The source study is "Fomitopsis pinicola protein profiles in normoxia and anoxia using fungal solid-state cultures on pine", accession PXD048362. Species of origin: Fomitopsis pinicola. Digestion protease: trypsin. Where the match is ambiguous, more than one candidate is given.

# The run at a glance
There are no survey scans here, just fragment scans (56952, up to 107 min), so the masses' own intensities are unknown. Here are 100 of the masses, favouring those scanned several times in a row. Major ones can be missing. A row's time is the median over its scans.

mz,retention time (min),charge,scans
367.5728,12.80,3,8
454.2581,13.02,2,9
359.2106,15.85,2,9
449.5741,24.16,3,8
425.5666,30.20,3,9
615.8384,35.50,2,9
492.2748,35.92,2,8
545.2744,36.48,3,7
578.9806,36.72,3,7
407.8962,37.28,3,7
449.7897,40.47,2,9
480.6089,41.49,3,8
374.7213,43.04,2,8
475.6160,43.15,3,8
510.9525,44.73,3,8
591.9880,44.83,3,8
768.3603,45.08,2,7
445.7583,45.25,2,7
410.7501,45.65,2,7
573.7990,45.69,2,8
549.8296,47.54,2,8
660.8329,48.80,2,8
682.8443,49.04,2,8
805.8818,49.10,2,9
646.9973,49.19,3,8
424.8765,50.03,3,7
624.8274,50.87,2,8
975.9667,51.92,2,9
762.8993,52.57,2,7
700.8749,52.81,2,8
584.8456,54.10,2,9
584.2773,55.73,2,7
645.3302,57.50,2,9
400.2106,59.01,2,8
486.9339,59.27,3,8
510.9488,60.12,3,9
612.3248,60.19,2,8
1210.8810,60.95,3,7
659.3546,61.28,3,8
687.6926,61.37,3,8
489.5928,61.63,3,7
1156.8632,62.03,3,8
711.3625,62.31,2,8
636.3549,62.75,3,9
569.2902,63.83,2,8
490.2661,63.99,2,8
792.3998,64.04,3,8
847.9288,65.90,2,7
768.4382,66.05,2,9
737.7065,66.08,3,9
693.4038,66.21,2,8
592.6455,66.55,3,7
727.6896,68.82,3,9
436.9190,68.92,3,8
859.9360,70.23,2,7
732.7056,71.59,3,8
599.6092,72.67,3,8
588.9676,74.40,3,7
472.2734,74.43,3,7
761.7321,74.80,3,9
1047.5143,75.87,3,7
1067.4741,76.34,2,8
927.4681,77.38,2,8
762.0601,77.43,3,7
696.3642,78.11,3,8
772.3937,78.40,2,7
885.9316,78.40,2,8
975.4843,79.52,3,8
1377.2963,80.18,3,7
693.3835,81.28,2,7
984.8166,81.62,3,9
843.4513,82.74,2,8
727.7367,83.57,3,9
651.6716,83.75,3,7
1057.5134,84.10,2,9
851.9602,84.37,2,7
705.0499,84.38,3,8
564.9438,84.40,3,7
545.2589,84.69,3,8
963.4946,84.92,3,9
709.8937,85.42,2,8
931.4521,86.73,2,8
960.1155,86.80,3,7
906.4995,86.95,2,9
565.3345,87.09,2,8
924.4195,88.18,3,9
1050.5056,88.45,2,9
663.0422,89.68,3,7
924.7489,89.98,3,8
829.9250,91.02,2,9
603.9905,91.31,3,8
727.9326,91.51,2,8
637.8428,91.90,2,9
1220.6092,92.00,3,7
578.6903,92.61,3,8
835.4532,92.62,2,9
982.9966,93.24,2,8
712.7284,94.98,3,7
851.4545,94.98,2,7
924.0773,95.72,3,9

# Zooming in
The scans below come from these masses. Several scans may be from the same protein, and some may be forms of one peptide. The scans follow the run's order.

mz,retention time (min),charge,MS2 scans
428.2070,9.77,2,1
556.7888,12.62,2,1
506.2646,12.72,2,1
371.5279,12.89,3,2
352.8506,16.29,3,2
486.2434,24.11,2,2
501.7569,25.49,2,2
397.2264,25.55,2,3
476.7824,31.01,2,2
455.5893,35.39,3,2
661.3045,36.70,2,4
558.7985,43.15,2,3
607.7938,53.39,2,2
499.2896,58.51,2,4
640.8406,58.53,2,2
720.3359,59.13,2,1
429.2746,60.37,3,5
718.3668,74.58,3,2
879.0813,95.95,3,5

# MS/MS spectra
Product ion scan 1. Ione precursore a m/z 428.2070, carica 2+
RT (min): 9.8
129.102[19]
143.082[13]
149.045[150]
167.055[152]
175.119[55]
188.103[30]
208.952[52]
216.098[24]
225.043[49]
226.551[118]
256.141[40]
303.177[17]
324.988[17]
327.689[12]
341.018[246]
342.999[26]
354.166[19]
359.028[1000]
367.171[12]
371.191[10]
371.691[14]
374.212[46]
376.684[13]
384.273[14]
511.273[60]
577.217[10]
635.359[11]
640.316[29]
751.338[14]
Best hit: NTEHAQR (0.90)
Annotation:
* 175.119 = y1
* 188.103 = a2
* 216.098 = b2
* 256.141 = y4 2+
* 303.177 = y2
* 371.191 = y6 2+
* 374.212 = y3
* 511.273 = y4
* 640.316 = y5

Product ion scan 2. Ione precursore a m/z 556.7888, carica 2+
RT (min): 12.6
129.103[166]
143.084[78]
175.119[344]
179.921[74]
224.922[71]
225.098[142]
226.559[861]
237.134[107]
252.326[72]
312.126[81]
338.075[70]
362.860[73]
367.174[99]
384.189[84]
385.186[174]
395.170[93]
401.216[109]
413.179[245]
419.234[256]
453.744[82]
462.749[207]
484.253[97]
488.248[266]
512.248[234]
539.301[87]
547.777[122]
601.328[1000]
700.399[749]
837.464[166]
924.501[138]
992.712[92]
Best hit: TSSHVLSPER (0.99)
Annotation:
* 175.119 = y1
* 225.098 = internal SH
* 237.134 = internal HV
* 384.189 = y3-NH3
* 385.186 = a4
* 395.170 = b4-H2O
* 401.216 = y3
* 413.179 = b4
* 419.234 = y7 2+
* 453.744 = y8-H2O 2+
* 462.749 = y8 2+
* 484.253 = a5
* 488.248 = y4
* 512.248 = b5
* 601.328 = y5
* 700.399 = y6
* 837.464 = y7
* 924.501 = y8

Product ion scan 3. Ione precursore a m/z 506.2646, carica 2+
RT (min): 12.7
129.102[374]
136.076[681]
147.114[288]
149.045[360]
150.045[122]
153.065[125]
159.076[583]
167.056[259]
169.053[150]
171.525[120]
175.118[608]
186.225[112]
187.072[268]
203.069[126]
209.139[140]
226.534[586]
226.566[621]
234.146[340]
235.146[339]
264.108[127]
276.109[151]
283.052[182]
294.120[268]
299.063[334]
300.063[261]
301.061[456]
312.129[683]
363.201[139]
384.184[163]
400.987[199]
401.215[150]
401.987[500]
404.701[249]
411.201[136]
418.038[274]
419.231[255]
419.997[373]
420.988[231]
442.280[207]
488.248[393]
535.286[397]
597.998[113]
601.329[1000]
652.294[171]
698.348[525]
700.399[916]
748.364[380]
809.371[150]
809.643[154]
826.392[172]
Against scan 2, the neutral mass is about 101.05 Da lighter. Recurring here: that scan's y1, y3, y4, y5, y6 and y7 2+. Moved by the same mass: scan 2's b4 to 312.129 (b3 here), b5 to 411.201 (b4 here).
Best hit: SSHVLSPER (0.99)
Annotation:
* 175.118 = y1
* 294.120 = b3-H2O
* 312.129 = b3
* 384.184 = y3-NH3
* 401.215 = y3
* 411.201 = b4
* 419.231 = y7 2+
* 488.248 = y4
* 601.329 = y5
* 700.399 = y6

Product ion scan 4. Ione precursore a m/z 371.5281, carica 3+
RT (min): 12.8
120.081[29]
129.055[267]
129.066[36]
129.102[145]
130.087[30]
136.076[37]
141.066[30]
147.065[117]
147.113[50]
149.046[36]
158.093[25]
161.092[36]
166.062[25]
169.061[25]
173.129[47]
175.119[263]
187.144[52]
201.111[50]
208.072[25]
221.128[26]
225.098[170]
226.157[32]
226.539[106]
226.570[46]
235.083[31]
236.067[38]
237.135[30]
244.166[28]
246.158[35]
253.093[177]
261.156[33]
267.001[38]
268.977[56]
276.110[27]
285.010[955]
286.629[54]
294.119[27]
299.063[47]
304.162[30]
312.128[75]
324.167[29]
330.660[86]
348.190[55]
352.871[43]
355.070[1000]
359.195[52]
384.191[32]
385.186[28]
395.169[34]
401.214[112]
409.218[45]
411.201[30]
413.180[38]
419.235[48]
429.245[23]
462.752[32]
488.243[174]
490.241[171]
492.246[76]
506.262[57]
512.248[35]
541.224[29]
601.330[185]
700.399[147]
The same neutral mass as scan 2, at another charge and at about the same time. Shared peaks include that scan's b5, y1, y3, y4, y5, y6, y7 2+ and y8 2+.
Best hit: TSSHVLSPER (0.99)
Annotation:
* 158.093 = y1-NH3
* 161.092 = a2
* 175.119 = y1
* 201.111 = y3 2+
* 294.119 = internal SSH-H2O
* 304.162 = y2
* 312.128 = internal SSH
* 324.167 = internal SHV
* 384.191 = y3-NH3
* 385.186 = a4
* 395.169 = b4-H2O
* 401.214 = y3
* 411.201 = internal SSHV
* 413.180 = b4
* 419.235 = y7 2+
* 462.752 = y8 2+
* 488.243 = y4
* 506.262 = y9 2+
* 512.248 = b5
* 601.330 = y5
* 700.399 = y6

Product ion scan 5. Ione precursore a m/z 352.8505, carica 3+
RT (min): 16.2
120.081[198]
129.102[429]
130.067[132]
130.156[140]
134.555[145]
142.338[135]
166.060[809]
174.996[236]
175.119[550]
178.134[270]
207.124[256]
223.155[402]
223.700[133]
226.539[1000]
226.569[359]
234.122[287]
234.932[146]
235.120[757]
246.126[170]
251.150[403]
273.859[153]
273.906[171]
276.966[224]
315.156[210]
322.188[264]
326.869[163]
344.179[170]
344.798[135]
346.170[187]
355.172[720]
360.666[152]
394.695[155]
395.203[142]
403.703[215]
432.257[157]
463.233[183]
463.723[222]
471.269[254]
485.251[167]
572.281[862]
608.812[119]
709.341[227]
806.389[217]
Best hit: LHPHSYFR (0.99)
Annotation:
* 120.081 = imm. F
* 175.119 = y1
* 207.124 = internal HP-CO
* 223.155 = a2
* 235.120 = internal HP
* 251.150 = b2
* 315.156 = y7 3+
* 322.188 = y2
* 346.170 = y5-H2O 2+
* 355.172 = y5 2+
* 394.695 = y6-H2O 2+
* 403.703 = y6 2+
* 463.233 = y7-H2O 2+
* 463.723 = y7-NH3 2+
* 485.251 = y3
* 572.281 = y4
* 709.341 = y5
* 806.389 = y6

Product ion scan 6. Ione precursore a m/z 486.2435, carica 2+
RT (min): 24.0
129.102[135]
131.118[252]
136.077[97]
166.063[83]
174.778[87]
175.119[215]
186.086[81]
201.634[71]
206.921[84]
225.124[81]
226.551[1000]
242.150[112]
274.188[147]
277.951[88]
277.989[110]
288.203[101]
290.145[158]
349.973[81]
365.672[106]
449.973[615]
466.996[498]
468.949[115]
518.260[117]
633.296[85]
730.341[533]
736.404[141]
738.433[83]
Best hit: LQPDIDDR (0.99)
Annotation:
* 175.119 = y1
* 225.124 = b2-NH3
* 242.150 = b2
* 290.145 = y2
* 365.672 = y6 2+
* 518.260 = y4
* 633.296 = y5
* 730.341 = y6

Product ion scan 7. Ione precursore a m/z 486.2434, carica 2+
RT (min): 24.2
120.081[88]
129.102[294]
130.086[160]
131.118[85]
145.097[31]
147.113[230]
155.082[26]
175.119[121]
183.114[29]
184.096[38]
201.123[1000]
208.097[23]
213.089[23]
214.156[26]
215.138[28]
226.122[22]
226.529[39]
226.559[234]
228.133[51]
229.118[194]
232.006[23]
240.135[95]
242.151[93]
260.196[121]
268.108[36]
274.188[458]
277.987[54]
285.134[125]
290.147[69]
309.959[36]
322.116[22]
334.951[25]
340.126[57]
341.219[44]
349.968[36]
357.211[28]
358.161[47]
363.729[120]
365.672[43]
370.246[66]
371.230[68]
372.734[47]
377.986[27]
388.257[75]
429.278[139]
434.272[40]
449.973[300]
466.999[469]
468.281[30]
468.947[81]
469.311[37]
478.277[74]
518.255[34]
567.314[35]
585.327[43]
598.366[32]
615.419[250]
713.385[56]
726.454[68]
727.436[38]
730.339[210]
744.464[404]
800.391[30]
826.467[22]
The same precursor as scan 6 and at about the same time. Recurring here: scan 6's b2, y1, y2, y4, y6 and y6 2+.
Best hit: LQPDIDDR (0.90)
Annotation:
* 175.119 = y1
* 214.156 = a2
* 242.151 = b2
* 290.147 = y2
* 365.672 = y6 2+
* 518.255 = y4
* 567.314 = b5
* 730.339 = y6

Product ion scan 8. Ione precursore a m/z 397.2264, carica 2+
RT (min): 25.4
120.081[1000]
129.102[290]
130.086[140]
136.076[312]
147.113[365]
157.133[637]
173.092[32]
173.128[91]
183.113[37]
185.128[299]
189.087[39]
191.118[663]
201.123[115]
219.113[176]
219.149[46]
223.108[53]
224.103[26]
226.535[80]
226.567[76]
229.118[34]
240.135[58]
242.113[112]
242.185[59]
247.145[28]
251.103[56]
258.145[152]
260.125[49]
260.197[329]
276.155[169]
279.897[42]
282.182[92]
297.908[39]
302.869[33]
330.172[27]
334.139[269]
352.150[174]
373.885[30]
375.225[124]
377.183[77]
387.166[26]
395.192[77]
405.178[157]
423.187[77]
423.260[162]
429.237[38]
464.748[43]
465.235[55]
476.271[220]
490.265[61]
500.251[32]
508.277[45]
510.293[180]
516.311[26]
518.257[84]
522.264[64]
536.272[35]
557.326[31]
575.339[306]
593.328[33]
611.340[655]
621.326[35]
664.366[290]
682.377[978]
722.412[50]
Best hit: AFVTVEK (0.99)
Annotation:
* 120.081 = imm. F
* 129.102 = y1-H2O
* 130.086 = y1-NH3
* 147.113 = y1
* 191.118 = a2
* 219.113 = b2
* 258.145 = y2-H2O
* 276.155 = y2
* 375.225 = y3
* 429.237 = internal VTVE
* 476.271 = y4
* 557.326 = y5-H2O
* 575.339 = y5
* 722.412 = y6

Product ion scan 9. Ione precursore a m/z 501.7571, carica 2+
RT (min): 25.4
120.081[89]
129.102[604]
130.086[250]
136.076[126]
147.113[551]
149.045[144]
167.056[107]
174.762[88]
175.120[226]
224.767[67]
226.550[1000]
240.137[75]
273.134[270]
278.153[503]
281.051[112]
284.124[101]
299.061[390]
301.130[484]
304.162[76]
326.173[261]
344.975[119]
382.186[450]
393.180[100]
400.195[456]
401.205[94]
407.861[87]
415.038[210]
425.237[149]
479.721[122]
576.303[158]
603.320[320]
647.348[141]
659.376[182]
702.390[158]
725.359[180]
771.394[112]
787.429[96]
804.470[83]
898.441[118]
Best hit: HYVPIDMK (0.99)
Annotation:
* 129.102 = y1-H2O
* 130.086 = y1-NH3
* 136.076 = imm. Y
* 147.113 = y1
* 273.134 = a2
* 278.153 = y2
* 301.130 = b2
* 326.173 = internal PID
* 382.186 = b3-H2O
* 393.180 = y3
* 400.195 = b3
* 425.237 = internal VPID
* 603.320 = y5
* 702.390 = y6
* 725.359 = b6

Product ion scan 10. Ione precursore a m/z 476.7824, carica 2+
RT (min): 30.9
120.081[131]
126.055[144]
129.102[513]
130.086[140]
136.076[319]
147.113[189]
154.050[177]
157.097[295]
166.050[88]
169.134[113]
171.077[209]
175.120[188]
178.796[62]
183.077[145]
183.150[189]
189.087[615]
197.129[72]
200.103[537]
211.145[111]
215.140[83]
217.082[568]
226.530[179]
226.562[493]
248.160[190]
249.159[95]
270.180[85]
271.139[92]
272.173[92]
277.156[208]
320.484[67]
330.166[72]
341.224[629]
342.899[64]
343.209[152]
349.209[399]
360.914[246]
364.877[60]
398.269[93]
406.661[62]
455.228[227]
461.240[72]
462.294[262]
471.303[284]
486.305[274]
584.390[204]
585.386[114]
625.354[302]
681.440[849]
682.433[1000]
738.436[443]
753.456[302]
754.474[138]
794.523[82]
Best hit: AQAPVPTLR (0.95)
Annotation:
* 175.120 = y1
* 183.077 = b2-NH3
* 200.103 = b2
* 271.139 = b3
* 486.305 = y4
* 682.433 = y6
* 753.456 = y7
Another precursor seems to contribute: SELYITTK [z=2] - y1 147.113, b2 217.082, y2 248.160, b3 330.166, y3 349.209, y4 462.294, y5 625.354, y6 738.436

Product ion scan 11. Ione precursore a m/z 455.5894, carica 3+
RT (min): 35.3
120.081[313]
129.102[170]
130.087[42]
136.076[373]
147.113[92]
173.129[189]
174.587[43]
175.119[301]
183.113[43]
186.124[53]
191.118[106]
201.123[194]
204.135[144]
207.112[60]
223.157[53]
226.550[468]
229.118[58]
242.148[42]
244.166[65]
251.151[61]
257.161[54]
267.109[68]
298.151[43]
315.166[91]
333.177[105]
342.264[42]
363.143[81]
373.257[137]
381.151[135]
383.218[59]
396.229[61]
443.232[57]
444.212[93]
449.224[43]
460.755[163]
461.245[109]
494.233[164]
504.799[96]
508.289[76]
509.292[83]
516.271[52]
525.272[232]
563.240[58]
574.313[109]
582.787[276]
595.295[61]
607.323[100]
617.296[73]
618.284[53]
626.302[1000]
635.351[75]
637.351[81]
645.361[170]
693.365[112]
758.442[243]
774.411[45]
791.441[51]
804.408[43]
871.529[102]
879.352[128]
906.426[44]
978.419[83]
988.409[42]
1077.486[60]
Best hit: INEHIIALQEGK (0.99)
Annotation:
* 129.102 = y1-H2O
* 130.087 = y1-NH3
* 147.113 = y1
* 186.124 = y2-H2O
* 204.135 = y2
* 315.166 = y3-H2O
* 333.177 = y3
* 363.143 = internal NEH-H2O
* 381.151 = internal NEH
* 396.229 = b7 2+
* 443.232 = y4-H2O
* 444.212 = y4-NH3
* 494.233 = b4
* 504.799 = y9 2+
* 508.289 = b9-NH3 2+
* 574.313 = y5
* 607.323 = b5
* 645.361 = y6
* 758.442 = y7
* 774.411 = b7-NH3
* 791.441 = b7
* 871.529 = y8

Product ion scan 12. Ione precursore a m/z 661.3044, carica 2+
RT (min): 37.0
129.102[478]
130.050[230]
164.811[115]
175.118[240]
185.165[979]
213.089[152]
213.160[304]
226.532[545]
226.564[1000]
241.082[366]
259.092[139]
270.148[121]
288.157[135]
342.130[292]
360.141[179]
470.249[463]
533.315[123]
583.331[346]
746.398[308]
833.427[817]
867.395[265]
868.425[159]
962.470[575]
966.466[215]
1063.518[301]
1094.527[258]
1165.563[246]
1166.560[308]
Best hit: [+42.0106]-SETESYLSHAR (0.99)
Annotation:
* 130.050 = b1
* 175.118 = y1
* 241.082 = b2-H2O
* 259.092 = b2
* 342.130 = b3-H2O
* 360.141 = b3
* 470.249 = y4
* 583.331 = y5
* 746.398 = y6
* 833.427 = y7
* 962.470 = y8
* 1063.518 = y9
Another precursor seems to contribute: LVSSIADKAQVNTQEYGR [z=3] - b2 213.160, y7 867.395, y8 966.466, y9 1094.527, y10 1165.563

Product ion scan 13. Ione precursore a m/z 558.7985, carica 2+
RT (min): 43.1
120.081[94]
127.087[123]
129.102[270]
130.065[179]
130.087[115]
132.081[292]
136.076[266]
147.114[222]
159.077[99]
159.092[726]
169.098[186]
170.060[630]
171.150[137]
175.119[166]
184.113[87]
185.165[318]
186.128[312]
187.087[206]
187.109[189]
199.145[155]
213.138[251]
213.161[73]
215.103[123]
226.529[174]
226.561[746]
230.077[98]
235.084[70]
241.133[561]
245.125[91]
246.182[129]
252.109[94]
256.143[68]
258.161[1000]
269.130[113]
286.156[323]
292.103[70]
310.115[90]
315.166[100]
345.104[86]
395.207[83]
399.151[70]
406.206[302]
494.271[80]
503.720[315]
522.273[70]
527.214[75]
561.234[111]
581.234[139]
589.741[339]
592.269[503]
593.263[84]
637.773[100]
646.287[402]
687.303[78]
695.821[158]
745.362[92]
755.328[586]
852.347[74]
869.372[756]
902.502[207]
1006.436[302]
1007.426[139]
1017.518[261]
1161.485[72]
Best hit: VDDNISNIVK (0.90)
Annotation:
* 129.102 = y1-H2O
* 130.087 = y1-NH3
* 147.114 = y1
* 187.109 = a2
* 215.103 = b2
* 246.182 = y2
* 902.502 = y8
* 1017.518 = y9
Another precursor seems to contribute: WVVIGDHNYGEGSSR [z=3] - y1 175.119, b2 286.156, y4 406.206, y6 592.269, y8 869.372, y9 1006.436

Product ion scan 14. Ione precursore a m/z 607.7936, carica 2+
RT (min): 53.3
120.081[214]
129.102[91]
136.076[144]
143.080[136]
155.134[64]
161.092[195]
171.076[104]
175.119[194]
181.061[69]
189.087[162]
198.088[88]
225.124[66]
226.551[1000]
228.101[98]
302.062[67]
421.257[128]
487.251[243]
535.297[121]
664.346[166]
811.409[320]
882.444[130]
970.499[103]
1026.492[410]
Best hit: STGSAFENFVR (0.99)
Annotation:
* 120.081 = imm. F
* 161.092 = a2
* 171.076 = b2-H2O
* 175.119 = y1
* 189.087 = b2
* 228.101 = b3-H2O
* 421.257 = y3
* 535.297 = y4
* 664.346 = y5
* 811.409 = y6
* 882.444 = y7
* 1026.492 = y9

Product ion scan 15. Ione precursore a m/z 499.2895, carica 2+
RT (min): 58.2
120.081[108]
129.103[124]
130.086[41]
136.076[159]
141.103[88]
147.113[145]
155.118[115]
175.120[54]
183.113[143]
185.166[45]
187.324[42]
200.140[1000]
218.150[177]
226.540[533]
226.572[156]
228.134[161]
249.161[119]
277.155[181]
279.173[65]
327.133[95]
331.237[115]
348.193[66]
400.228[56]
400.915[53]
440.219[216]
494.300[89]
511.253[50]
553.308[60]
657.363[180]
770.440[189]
Best hit: NIIYYLAK (0.99)
Annotation:
* 129.103 = y1-H2O
* 130.086 = y1-NH3
* 136.076 = imm. Y
* 147.113 = y1
* 200.140 = a2
* 218.150 = y2
* 228.134 = b2
* 249.161 = internal IY-CO
* 277.155 = internal IY
* 327.133 = internal YY
* 331.237 = y3
* 348.193 = internal YLA
* 440.219 = internal IYY
* 494.300 = y4
* 511.253 = internal YYLA
* 657.363 = y5
* 770.440 = y6

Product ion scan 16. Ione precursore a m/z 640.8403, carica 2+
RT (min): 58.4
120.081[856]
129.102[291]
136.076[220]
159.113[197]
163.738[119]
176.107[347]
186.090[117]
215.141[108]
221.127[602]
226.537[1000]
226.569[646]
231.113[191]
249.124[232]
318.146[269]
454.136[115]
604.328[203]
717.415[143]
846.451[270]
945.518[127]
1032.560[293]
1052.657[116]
Best hit: FTSVEIDATLGK (0.90)
Annotation:
* 120.081 = imm. F
* 129.102 = y1-H2O
* 215.141 = internal TL
* 221.127 = a2
* 231.113 = b2-H2O
* 249.124 = b2
* 318.146 = b3-H2O
* 604.328 = y6
* 717.415 = y7
* 846.451 = y8
* 945.518 = y9
* 1032.560 = y10

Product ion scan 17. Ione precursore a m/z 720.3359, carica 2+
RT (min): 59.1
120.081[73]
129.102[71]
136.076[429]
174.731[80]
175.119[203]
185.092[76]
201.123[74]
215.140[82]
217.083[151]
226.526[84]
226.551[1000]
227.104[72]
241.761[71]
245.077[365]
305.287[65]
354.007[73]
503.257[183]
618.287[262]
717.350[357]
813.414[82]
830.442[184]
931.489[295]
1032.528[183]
Best hit: DEYTTLVDVNDR (0.99)
Annotation:
* 136.076 = imm. Y
* 175.119 = y1
* 215.140 = internal TL
* 217.083 = a2
* 245.077 = b2
* 503.257 = y4
* 618.287 = y5
* 717.350 = y6
* 813.414 = y7-NH3
* 830.442 = y7
* 931.489 = y8
* 1032.528 = y9

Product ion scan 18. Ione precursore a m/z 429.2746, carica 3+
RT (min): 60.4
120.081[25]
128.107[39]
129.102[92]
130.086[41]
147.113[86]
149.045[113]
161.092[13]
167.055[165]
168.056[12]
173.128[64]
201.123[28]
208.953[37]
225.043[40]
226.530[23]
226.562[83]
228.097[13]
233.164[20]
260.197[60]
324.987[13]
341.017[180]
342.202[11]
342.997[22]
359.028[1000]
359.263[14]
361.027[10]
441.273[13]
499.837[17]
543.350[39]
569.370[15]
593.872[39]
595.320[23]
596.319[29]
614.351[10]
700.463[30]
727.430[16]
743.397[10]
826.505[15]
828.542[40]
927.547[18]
Best hit: VTSGIKDLLVLK (0.99)
Annotation:
* 129.102 = y1-H2O
* 130.086 = y1-NH3
* 147.113 = y1
* 173.128 = a2
* 201.123 = b2
* 260.197 = y2
* 359.263 = y3
* 499.837 = y9 2+
* 543.350 = y10 2+
* 593.872 = y11 2+
* 700.463 = y6
* 828.542 = y7
* 927.547 = b9

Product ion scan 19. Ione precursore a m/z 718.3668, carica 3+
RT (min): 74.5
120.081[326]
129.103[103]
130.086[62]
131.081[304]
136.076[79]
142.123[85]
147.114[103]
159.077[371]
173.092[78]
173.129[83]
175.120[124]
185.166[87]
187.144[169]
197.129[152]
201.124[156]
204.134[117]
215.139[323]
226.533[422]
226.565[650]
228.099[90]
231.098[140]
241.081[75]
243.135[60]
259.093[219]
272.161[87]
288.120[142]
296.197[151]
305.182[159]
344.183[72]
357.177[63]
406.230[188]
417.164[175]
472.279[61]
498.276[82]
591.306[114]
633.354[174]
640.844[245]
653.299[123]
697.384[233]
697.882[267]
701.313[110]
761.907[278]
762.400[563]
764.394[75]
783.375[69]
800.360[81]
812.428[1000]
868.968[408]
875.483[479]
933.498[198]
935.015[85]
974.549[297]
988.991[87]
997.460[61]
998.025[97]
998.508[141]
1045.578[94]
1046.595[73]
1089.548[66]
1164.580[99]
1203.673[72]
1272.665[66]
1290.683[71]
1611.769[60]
Best hit: SAEEITEIVGEYGARPLYR (0.99)
Annotation:
* 131.081 = a2
* 136.076 = imm. Y
* 159.077 = b2
* 175.120 = y1
* 288.120 = b3
* 344.183 = internal EIT
* 417.164 = b4
* 498.276 = y8 2+
* 591.306 = y10 2+
* 640.844 = y11 2+
* 697.384 = y12 2+
* 697.882 = y12 2+ M+1
* 761.907 = y13 2+
* 812.428 = y14 2+
* 868.968 = y15 2+
* 933.498 = y16 2+
* 998.025 = y17 2+
* 1164.580 = y10-NH3
Another precursor seems to contribute: LTVTASSTTSGTAVIENLTTGK [z=3] - y1 147.114, y2 204.134, b2 215.139, y3 305.182, y4 406.230, y7 762.400, y8 875.483, y9 974.549

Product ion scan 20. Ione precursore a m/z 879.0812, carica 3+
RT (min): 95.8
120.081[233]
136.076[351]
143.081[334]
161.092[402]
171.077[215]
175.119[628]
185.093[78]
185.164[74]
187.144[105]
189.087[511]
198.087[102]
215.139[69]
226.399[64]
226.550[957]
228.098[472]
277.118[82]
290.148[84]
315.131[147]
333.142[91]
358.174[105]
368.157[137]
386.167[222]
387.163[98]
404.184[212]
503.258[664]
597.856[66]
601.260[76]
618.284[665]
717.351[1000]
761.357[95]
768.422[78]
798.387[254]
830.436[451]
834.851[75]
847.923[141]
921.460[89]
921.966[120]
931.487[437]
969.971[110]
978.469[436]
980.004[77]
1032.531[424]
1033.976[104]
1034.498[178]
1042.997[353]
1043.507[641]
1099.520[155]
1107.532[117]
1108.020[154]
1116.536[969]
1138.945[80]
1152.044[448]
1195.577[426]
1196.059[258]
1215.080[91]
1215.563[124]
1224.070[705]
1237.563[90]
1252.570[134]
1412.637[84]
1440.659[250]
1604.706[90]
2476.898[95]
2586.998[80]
Compared with scan 17, the neutral mass is about 1195.56 Da heavier. Shared peaks include that scan's y1, y4, y5, y6, y7, y8 and y9. Moved by the same mass: scan 17's b2 to 1440.659 (b13 here).
Best hit: STGSAFENFVRDEYTTLVDVNDR (0.99)
Annotation:
* 120.081 = imm. F
* 136.076 = imm. Y
* 161.092 = a2
* 171.077 = b2-H2O
* 175.119 = y1
* 187.144 = internal TL-CO
* 189.087 = b2
* 215.139 = internal TL
* 228.098 = b3-H2O
* 277.118 = internal FE
* 290.148 = y2
* 315.131 = b4-H2O
* 333.142 = b4
* 386.167 = b5-H2O
* 387.163 = y3-NH3
* 404.184 = b5
* 503.258 = y4
* 601.260 = y5-NH3
* 618.284 = y5
* 717.351 = y6
* 798.387 = y13 2+
* 830.436 = y7
* 847.923 = y14 2+
* 921.460 = y15 2+
* 921.966 = y15 2+ M+1
* 931.487 = y8
* 969.971 = y16-NH3 2+
* 978.469 = y16 2+
* 1032.531 = y9
* 1033.976 = y17-H2O 2+
* 1034.498 = y17-NH3 2+
* 1042.997 = y17 2+
* 1043.507 = y17 2+ M+1
* 1107.532 = b20-H2O 2+
* 1108.020 = b20-NH3 2+
* 1116.536 = b20 2+
* 1152.044 = y19 2+
* 1195.577 = y10
* 1215.080 = y21-H2O 2+
* 1215.563 = y21-NH3 2+
* 1224.070 = y21 2+
* 1412.637 = a13
* 1440.659 = b13

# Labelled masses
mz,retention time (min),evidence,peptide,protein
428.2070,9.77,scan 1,NTEHAQR,Eukaryotic translation initiation factor 3 subunit L (S8G3G7)
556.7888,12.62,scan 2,TSSHVLSPER,Uricase (S8EVI9)
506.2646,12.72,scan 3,SSHVLSPER,Uricase (S8EVI9)
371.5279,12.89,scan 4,TSSHVLSPER,Uricase (S8EVI9)
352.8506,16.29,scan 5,LHPHSYFR,Uricase (S8EVI9)
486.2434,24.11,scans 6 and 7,LQPDIDDR,Eukaryotic translation initiation factor 3 subunit L (S8G3G7)
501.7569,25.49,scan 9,HYVPIDMK,Uricase (S8EVI9)
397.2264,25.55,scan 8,AFVTVEK,Uricase (S8EVI9)
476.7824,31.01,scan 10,AQAPVPTLR,Eukaryotic translation initiation factor 3 subunit L (S8G3G7)
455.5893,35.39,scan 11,INEHIIALQEGK,Eukaryotic translation initiation factor 3 subunit L (S8G3G7)
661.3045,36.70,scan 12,[+42.0106]-SETESYLSHAR,Uricase (S8EVI9)
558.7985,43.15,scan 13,VDDNISNIVK,Eukaryotic translation initiation factor 3 subunit L (S8G3G7)
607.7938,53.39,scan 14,STGSAFENFVR,Uricase (S8EVI9)
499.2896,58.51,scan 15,NIIYYLAK,Uricase (S8EVI9)
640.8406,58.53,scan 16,FTSVEIDATLGK,Uricase (S8EVI9)
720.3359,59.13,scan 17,DEYTTLVDVNDR,Uricase (S8EVI9)
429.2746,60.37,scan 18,VTSGIKDLLVLK,Uricase (S8EVI9)
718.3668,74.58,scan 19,SAEEITEIVGEYGARPLYR,Eukaryotic translation initiation factor 3 subunit L (S8G3G7)
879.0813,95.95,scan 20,STGSAFENFVRDEYTTLVDVNDR,Uricase (S8EVI9)

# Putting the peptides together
- Scans 1, 6, 7, 10, 11, 13 and 19: 6 peptides of Eukaryotic translation initiation factor 3 subunit L (FOMPIDRAFT_1112341, S8G3G7, Fomitopsis schrenkii). These scans cover residues 138-145, 232-262, 376-385, 455-463 and 551-557 of its 603 residues.
- Scans 2, 3, 4, 5, 8, 9, 12, 14, 15, 16, 17, 18 and 20: 12 peptides of Uricase (FOMPIDRAFT_1026455, S8EVI9, Fomitopsis schrenkii). These scans cover residues 2-12, 65-82, 101-107, 124-131, 138-149, 156-190 and 285-292 of its 324 residues.